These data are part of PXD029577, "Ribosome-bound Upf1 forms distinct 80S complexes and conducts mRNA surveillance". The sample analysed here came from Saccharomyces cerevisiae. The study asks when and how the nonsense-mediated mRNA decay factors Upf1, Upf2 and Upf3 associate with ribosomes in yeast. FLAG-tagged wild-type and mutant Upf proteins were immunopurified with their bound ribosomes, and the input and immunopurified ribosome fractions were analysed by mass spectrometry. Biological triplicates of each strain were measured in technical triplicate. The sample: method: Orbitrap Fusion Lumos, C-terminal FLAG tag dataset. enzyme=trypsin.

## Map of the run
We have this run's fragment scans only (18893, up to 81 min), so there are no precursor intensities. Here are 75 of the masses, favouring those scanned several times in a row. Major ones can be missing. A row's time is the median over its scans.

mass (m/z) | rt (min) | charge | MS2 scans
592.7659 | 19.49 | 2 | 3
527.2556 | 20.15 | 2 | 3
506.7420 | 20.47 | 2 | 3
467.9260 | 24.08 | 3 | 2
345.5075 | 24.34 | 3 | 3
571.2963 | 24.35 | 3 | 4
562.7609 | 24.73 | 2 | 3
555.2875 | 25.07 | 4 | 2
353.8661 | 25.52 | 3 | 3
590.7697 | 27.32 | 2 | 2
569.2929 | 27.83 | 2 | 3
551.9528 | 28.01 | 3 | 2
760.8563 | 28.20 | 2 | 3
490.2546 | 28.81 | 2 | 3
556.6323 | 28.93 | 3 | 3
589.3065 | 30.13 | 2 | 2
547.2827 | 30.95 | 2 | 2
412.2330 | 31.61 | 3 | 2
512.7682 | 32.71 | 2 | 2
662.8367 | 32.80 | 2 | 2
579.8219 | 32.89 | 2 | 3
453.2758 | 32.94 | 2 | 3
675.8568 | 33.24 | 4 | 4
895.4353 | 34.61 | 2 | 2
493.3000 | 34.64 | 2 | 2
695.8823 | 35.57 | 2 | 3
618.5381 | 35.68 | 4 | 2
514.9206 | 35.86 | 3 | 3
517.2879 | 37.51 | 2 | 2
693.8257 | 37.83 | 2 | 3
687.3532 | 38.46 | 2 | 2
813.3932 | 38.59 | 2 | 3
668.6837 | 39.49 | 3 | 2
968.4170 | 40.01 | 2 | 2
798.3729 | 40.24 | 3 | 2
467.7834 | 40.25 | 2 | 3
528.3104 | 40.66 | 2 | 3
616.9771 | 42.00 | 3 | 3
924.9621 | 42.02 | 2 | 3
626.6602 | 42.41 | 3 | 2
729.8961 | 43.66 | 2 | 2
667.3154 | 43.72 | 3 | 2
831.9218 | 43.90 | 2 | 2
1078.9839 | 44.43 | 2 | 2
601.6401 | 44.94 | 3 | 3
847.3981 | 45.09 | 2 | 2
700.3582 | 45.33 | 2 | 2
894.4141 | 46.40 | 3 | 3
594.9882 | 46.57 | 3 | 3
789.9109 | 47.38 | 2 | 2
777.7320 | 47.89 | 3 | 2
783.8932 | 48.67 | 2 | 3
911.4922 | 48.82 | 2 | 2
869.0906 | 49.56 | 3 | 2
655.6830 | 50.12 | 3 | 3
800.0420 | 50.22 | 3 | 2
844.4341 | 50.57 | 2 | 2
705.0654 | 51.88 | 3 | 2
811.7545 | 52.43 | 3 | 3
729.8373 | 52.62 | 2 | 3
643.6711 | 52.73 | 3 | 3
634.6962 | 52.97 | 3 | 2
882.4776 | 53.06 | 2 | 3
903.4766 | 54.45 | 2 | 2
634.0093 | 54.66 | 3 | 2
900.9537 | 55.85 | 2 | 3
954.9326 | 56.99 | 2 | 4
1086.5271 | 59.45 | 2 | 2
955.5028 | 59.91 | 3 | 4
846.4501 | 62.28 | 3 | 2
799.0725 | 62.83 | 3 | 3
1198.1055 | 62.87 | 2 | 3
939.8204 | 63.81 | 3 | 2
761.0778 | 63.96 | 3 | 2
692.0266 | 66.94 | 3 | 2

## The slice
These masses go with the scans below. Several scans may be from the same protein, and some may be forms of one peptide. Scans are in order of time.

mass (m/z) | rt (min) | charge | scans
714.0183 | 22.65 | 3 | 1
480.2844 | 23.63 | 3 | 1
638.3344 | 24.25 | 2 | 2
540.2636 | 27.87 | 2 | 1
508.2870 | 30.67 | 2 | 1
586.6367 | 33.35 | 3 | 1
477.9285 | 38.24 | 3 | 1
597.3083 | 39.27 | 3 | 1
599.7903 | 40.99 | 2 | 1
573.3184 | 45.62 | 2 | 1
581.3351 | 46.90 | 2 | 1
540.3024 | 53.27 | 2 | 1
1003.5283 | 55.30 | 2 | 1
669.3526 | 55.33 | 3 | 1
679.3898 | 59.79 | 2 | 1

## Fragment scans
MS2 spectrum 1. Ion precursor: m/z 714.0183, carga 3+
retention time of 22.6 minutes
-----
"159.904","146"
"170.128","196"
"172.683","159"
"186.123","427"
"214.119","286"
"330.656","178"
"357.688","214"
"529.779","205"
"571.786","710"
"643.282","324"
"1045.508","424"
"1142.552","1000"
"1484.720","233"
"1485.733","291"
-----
Suggested sequence: NVSQGAVPSSAPPVSGGNYSHK (0.60)
Annotated peaks: 186.123: a2+, 214.119: b2+, 571.786: y11++, 1045.508: y10+, 1484.720: y15+, 1485.733: y15+ 13C

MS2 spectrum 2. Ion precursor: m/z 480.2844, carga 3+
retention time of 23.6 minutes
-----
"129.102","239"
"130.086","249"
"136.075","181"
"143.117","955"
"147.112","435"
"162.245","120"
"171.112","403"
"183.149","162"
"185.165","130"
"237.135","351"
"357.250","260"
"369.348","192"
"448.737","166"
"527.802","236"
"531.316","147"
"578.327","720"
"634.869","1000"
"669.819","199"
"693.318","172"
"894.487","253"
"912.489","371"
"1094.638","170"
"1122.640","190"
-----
Suggested sequence: AVITNRPGSVSPIK (0.90)
Annotated peaks: 129.102: y1-H2O+, 130.086: y1-NH3+, 143.117: a2+, 147.112: y1+, 171.112: b2+, 357.250: y3+, 527.802: y10++, 578.327: y11++, 634.869: y12++

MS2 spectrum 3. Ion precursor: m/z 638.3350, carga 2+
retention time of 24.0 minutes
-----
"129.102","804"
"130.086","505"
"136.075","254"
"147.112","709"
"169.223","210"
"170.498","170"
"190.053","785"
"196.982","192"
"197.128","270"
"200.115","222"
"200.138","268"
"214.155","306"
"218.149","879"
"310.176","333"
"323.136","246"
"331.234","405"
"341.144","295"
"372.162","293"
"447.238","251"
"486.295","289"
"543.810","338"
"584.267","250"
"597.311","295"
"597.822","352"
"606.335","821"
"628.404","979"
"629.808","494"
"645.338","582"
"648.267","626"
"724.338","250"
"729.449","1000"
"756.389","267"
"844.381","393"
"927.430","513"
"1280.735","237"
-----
Suggested sequence: [Acetyl]-M[Oxidation]DNKTPVTLAK (0.99)
Annotated peaks: 129.102: y1-H2O+, 130.086: y1-NH3+, 147.112: y1+, 190.053: b1+, 197.128: internal-PV, 200.138: y2-H2O+, 218.149: y2+, 331.234: y3+, 486.295: y9++, 543.810: y10++, 584.267: b5-CH4SO+, 606.335: parent-CH4SO++, 628.404: y6+, 648.267: b5+, 729.449: y7+, 844.381: b7+, 927.430: b8-H2O+

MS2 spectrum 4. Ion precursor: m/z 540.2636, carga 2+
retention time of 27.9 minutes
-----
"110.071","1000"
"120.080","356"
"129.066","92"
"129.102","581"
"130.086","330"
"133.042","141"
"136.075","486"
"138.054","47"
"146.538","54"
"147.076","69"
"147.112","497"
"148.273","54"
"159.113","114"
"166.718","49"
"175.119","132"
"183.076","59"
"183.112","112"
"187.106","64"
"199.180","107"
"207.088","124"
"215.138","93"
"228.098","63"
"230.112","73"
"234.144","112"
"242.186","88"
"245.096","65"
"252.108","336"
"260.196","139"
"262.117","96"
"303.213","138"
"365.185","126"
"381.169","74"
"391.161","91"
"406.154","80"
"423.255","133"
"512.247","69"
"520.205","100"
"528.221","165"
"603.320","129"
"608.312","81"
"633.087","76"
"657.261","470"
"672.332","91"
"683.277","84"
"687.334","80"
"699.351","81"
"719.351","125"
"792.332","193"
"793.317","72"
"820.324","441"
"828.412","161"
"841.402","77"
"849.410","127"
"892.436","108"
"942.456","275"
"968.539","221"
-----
Suggested sequence: HNFEEYIK (0.99)
Annotated peaks: 110.071: imm. H, 120.080: imm. F, 129.102: y1-H2O+, 130.086: y1-NH3+, 136.075: imm. Y, 147.112: y1+, 242.186: y2-H2O+, 252.108: b2+, 260.196: y2+, 262.117: internal-NF, 381.169: b3-H2O+, 391.161: internal-NFE, 423.255: y3+, 520.205: internal-NFEE, 528.221: b4+, 657.261: b5+, 792.332: a6+, 820.324: b6+, 828.412: y6+, 942.456: y7+

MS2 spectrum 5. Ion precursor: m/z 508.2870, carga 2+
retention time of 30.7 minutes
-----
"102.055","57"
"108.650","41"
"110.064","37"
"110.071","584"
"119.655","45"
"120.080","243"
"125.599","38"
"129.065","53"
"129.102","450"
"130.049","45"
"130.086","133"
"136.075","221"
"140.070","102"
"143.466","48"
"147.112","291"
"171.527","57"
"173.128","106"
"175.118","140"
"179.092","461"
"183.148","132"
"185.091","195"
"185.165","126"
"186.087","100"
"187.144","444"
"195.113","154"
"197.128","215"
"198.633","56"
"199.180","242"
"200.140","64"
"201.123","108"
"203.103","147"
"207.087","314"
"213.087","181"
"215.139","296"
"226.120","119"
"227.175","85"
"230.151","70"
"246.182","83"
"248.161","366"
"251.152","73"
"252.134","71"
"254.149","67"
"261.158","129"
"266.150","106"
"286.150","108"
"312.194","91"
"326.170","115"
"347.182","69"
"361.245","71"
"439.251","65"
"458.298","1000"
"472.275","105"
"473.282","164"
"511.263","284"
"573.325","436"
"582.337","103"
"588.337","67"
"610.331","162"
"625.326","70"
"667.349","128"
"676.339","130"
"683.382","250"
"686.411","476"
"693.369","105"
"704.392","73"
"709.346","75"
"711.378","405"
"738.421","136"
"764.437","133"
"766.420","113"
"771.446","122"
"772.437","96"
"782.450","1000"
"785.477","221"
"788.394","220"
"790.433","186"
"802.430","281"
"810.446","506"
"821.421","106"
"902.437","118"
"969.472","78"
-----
Suggested sequence: ETVLDPITK (0.99)
Annotated peaks: 102.055: a1+, 129.102: y1-H2O+, 130.086: y1-NH3+, 147.112: y1+, 203.103: a2+, 213.087: b2-H2O+, 230.151: y2-H2O+, 248.161: y2+, 312.194: internal-PIT, 326.170: internal-LDP, 361.245: y3+, 458.298: y4+, 573.325: y5+, 686.411: y6+, 785.477: y7+

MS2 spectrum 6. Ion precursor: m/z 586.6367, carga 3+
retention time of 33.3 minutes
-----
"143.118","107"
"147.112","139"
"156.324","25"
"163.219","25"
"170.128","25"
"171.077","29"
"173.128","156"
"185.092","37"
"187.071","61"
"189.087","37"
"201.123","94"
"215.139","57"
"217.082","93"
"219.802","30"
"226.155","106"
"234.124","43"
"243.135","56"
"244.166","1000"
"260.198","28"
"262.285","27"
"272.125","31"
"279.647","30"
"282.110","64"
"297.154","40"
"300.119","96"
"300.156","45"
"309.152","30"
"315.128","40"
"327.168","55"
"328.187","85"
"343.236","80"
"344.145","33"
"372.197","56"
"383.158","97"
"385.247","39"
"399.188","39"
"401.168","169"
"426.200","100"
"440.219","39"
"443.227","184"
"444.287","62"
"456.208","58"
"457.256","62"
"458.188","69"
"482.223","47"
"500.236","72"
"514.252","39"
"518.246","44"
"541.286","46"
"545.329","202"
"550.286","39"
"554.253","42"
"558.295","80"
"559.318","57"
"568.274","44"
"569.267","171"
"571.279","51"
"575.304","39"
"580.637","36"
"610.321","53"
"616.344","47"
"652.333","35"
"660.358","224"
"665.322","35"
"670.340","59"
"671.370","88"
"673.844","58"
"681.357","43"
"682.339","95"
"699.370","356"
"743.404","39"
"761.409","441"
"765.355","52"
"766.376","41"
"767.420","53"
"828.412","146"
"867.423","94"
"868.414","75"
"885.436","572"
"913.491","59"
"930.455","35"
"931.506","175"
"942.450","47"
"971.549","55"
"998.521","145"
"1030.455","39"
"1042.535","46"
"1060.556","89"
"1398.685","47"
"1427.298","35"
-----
Suggested sequence: not identified

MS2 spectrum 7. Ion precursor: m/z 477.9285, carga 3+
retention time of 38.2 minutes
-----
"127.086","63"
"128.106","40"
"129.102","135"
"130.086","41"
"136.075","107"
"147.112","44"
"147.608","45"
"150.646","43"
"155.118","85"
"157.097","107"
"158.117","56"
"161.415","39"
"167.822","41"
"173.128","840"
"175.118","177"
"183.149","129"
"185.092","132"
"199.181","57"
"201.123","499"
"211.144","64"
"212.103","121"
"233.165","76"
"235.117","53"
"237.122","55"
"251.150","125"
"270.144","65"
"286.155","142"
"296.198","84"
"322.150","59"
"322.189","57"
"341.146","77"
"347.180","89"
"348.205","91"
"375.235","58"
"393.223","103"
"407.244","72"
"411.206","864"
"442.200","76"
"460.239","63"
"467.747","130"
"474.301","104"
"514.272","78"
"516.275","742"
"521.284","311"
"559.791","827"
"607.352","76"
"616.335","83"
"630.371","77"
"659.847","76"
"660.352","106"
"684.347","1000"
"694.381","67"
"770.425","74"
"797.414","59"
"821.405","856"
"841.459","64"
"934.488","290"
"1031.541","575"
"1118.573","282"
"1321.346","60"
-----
Suggested sequence: LSISPLHYQAFR (0.99)
Annotated peaks: 136.075: imm. Y, 157.097: internal-SP-CO, 173.128: a2+, 175.118: y1+, 183.149: internal-PL-CO, 185.092: internal-SP, 201.123: b2+, 211.144: internal-PL, 251.150: internal-LH, 296.198: b3-H2O+, 322.189: y2+, 348.205: internal-PLH, 393.223: y3+, 411.206: y6++, 467.747: y7++, 516.275: y8++, 521.284: y4+, 559.791: y9++, 616.335: y10++, 659.847: y11++, 660.352: y11++ 13C, 684.347: y5+, 821.405: y6+, 934.488: y7+, 1031.541: y8+, 1118.573: y9+

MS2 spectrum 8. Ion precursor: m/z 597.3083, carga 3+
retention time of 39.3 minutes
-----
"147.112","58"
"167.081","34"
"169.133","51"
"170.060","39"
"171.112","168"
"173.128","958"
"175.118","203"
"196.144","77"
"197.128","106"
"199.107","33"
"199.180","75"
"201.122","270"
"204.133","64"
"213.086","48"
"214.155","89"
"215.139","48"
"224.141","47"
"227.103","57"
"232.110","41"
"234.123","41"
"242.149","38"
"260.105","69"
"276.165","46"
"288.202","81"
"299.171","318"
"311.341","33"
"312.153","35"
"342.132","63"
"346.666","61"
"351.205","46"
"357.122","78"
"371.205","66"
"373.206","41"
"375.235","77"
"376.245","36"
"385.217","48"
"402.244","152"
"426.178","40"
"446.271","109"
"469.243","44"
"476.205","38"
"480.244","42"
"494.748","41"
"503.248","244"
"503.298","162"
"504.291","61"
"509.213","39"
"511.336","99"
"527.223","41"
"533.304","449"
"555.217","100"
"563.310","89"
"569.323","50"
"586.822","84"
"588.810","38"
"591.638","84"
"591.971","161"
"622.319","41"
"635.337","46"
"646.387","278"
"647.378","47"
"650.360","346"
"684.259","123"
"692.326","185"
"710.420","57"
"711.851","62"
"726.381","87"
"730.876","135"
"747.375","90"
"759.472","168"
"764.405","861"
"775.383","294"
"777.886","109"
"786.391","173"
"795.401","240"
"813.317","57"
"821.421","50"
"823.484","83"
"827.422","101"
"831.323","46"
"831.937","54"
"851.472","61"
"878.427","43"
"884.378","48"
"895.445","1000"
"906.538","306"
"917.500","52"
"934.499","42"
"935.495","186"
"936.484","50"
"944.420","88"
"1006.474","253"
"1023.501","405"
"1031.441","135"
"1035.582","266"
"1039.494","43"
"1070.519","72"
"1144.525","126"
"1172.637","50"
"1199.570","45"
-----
Suggested sequence: SLESSNHEFLLSAVTR (0.99)
Annotated peaks: 173.128: a2+, 175.118: y1+, 201.122: b2+, 276.165: y2+, 312.153: b3-H2O+, 375.235: y3+, 446.271: y4+, 533.304: y5+, 586.822: y10++, 635.337: y11-NH3++, 646.387: y6+, 730.876: y13++, 759.472: y7+, 786.391: y14-H2O++, 795.401: y14++, 884.378: b8+, 906.538: y8+, 1031.441: b9+, 1035.582: y9+, 1144.525: b10+, 1172.637: y10+

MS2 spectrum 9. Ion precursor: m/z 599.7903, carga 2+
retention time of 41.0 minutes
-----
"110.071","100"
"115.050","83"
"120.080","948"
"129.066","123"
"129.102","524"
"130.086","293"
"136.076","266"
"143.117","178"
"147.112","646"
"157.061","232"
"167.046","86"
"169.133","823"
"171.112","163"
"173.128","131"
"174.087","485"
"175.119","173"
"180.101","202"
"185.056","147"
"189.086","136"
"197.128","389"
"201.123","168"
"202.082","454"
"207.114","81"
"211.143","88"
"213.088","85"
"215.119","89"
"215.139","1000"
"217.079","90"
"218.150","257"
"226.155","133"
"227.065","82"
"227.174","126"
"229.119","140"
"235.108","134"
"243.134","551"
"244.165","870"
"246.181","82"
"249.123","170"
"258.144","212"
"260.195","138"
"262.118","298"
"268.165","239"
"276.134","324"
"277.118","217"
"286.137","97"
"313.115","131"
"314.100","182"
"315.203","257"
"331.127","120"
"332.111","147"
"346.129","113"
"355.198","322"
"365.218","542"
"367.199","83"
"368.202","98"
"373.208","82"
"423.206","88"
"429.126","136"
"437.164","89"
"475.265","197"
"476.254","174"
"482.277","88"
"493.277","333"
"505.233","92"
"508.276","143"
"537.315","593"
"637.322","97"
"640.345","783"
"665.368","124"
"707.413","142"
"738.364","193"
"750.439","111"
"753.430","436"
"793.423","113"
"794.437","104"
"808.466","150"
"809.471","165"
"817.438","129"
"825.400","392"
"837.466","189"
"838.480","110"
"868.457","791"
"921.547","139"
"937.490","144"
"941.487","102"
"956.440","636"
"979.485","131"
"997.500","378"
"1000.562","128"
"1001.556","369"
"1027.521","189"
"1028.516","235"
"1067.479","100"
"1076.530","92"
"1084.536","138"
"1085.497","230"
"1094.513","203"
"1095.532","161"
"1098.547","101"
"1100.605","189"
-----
Suggested sequence: NSEDLFQFAK (0.99)
Annotated peaks: 120.080: imm. F, 129.102: y1-H2O+, 130.086: y1-NH3+, 147.112: y1+, 174.087: a2+, 185.056: b2-NH3+, 201.123: y2-NH3+, 202.082: b2+, 218.150: y2+, 313.115: b3-H2O+, 314.100: b3-NH3+, 331.127: b3+, 332.111: internal-SED, 365.218: y3+, 423.206: internal-FQF, 429.126: b4-NH3+, 475.265: y4-H2O+, 476.254: y4-NH3+, 493.277: y4+, 505.233: internal-EDLF, 640.345: y5+, 753.430: y6+, 868.457: y7+, 979.485: y8-H2O+, 997.500: y8+, 1084.536: y9+

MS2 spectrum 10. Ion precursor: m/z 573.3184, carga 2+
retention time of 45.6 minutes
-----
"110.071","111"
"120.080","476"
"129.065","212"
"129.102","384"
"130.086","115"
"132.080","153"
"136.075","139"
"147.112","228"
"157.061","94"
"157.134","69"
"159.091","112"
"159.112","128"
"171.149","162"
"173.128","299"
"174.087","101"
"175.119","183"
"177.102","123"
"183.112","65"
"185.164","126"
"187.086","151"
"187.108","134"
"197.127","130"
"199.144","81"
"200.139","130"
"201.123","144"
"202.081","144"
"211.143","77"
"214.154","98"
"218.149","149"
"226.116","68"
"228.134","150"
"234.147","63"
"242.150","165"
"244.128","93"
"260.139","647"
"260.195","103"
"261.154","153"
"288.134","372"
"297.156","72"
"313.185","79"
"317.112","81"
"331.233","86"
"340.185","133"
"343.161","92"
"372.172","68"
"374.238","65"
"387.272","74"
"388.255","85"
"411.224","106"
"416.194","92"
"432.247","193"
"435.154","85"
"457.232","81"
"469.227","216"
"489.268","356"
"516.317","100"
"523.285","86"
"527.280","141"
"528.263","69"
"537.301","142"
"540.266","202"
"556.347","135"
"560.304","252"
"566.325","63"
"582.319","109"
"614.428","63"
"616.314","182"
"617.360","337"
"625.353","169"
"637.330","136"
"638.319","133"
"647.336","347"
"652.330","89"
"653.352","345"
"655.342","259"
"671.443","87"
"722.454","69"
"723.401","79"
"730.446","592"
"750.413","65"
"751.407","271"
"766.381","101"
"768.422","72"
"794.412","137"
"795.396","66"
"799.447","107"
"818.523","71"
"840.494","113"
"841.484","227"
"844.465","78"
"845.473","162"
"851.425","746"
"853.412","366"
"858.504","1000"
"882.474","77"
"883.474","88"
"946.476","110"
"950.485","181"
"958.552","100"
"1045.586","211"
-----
Suggested sequence: TWQLTELVR (0.99)
Annotated peaks: 159.091: imm. W, 175.119: y1+, 260.139: a2+, 288.134: b2+, 387.272: y3+, 416.194: b3+, 516.317: y4+, 617.360: y5+, 730.446: y6+, 840.494: y7-H2O+, 841.484: y7-NH3+, 858.504: y7+

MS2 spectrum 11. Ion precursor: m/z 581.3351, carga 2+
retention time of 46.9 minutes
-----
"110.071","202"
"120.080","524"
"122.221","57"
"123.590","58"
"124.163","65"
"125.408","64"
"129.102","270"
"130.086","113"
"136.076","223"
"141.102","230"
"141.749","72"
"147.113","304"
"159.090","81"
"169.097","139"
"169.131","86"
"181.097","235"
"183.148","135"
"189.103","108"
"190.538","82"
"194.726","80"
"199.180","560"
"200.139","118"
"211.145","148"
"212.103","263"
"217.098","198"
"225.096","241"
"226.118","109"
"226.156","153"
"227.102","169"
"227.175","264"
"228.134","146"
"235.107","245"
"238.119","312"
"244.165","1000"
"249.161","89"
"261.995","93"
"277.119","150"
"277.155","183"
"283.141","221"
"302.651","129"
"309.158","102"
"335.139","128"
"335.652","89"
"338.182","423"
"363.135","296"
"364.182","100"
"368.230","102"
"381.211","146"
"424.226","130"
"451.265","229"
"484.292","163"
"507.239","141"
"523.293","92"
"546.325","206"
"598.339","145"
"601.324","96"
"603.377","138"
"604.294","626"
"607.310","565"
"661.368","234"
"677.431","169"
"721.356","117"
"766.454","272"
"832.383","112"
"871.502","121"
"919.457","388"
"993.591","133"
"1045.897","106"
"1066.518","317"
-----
Suggested sequence: APNIYLFVPK (0.99)
Annotated peaks: 120.080: imm. F, 129.102: y1-H2O+, 130.086: y1-NH3+, 136.076: imm. Y, 141.102: a2+, 147.113: y1+, 169.097: b2+, 226.156: y2-H2O+, 244.165: y2+, 283.141: b3+, 424.226: internal-YLF, 523.293: internal-YLFV, 603.377: y5+, 766.454: y6+, 993.591: y8+
Probably co-isolated: LLISHLFPTNPEFSK (3+, m/z 581.65): 227.175: b2+, 381.211: y3+, 607.310: y5+, 677.431: b6+, 721.356: y6+, 919.457: y8+, 1066.518: y9+

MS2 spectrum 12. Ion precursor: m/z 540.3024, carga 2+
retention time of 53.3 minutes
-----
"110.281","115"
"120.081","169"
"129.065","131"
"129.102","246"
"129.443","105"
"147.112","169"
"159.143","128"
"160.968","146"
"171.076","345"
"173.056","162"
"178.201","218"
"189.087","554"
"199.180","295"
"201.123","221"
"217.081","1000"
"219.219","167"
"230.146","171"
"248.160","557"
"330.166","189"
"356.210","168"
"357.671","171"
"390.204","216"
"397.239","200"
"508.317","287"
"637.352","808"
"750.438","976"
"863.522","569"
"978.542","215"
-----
Suggested sequence: TDLLEFLTK (0.99)
Annotated peaks: 120.081: imm. F, 129.102: y1-H2O+, 147.112: y1+, 189.087: a2+, 217.081: b2+, 230.146: y2-H2O+, 248.160: y2+, 330.166: b3+, 390.204: internal-LEF, 508.317: y4+, 637.352: y5+, 750.438: y6+, 863.522: y7+, 978.542: y8+

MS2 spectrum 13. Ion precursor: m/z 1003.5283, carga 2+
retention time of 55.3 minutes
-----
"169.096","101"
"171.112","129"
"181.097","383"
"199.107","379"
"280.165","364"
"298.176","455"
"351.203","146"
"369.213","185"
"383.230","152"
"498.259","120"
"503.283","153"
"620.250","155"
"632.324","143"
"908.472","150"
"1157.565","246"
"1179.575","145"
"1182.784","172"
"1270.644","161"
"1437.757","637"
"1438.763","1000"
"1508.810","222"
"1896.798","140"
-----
Suggested sequence: AEPTVAPALTFYLENEIK (0.90)
Annotated peaks: 280.165: internal-PTV-H2O, 298.176: internal-PTV, 369.213: internal-PTVA, 383.230: internal-PALT, 498.259: b5+, 503.283: y4+, 632.324: y5+, 908.472: y7+, 1437.757: y12+, 1438.763: y12+ 13C, 1508.810: y13+

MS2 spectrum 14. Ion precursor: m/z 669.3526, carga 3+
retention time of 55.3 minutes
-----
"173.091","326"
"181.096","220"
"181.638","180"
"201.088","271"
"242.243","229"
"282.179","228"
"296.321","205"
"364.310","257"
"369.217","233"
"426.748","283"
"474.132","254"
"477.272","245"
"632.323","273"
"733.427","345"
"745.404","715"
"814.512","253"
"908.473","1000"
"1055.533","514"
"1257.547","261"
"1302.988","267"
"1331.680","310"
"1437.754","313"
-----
The same neutral mass as scan 13, at another charge and at about the same time. The peaks in common include that scan's y5+, y7+ and y12+.
Suggested sequence: AEPTVAPALTFYLENEIK (0.90)
Annotated peaks: 173.091: a2+, 201.088: b2+, 282.179: internal-PAL, 632.323: y5+, 745.404: y6+, 908.473: y7+, 1055.533: y8+, 1437.754: y12+

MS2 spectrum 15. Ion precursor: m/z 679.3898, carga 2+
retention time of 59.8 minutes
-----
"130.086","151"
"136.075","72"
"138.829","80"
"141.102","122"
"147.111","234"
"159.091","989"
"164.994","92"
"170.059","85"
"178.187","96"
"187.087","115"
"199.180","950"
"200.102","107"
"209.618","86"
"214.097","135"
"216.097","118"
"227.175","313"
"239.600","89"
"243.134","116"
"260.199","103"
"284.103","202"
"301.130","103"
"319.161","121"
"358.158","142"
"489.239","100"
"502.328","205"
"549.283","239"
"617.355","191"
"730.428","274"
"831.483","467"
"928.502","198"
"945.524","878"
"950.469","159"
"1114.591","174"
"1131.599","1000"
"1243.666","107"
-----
Suggested sequence: LLWNTLDELLK (0.99)
Annotated peaks: 130.086: y1-NH3+, 147.111: y1+, 159.091: imm. W, 199.180: a2+, 216.097: internal-NT, 227.175: b2+, 243.134: internal-EL, 260.199: y2+, 301.130: internal-WN, 358.158: internal-LDE, 502.328: y4+, 617.355: y5+, 730.428: y6+, 831.483: y7+, 928.502: y8-NH3+, 945.524: y8+, 1114.591: y9-NH3+, 1131.599: y9+

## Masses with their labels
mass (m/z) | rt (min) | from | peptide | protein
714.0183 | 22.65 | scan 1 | NVSQGAVPSSAPPVSGGNYSHK (uncertain) | SEC3, if the peptide is right
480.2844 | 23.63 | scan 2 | AVITNRPGSVSPIK | SEC3
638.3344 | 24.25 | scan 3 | [Acetyl]-M[Oxidation]DNKTPVTLAK | RPS28A
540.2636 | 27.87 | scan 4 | HNFEEYIK | SEC3
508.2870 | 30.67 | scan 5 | ETVLDPITK | RVS161
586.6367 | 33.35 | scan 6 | unknown | -
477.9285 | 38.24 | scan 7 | LSISPLHYQAFR | FAR11
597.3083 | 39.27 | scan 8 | SLESSNHEFLLSAVTR | SEC3
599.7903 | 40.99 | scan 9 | NSEDLFQFAK | SEC3
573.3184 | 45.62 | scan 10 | TWQLTELVR | SEC3
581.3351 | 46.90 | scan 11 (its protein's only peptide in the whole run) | APNIYLFVPK | YEH1 (rests on one peptide)
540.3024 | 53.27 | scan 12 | TDLLEFLTK | FAR11
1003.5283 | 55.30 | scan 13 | AEPTVAPALTFYLENEIK | SEC3
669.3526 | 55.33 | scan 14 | AEPTVAPALTFYLENEIK | SEC3
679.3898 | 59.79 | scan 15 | LLWNTLDELLK | SEC3

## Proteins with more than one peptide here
- Scans 2, 4, 8, 9, 10, 13, 14 and 15: 7 peptides of Exocyst complex component SEC3 (SEC3, P33332). These scans cover residues 169-177, 246-259, 725-735, 954-961, 1014-1047 and 1092-1101 of its 1336 residues. Scan 1 may belong here too.
- Scans 7 and 12: 2 peptides of Factor arrest protein 11 (FAR11, P53917). These scans cover residues 387-395 and 454-465 of its 953 residues.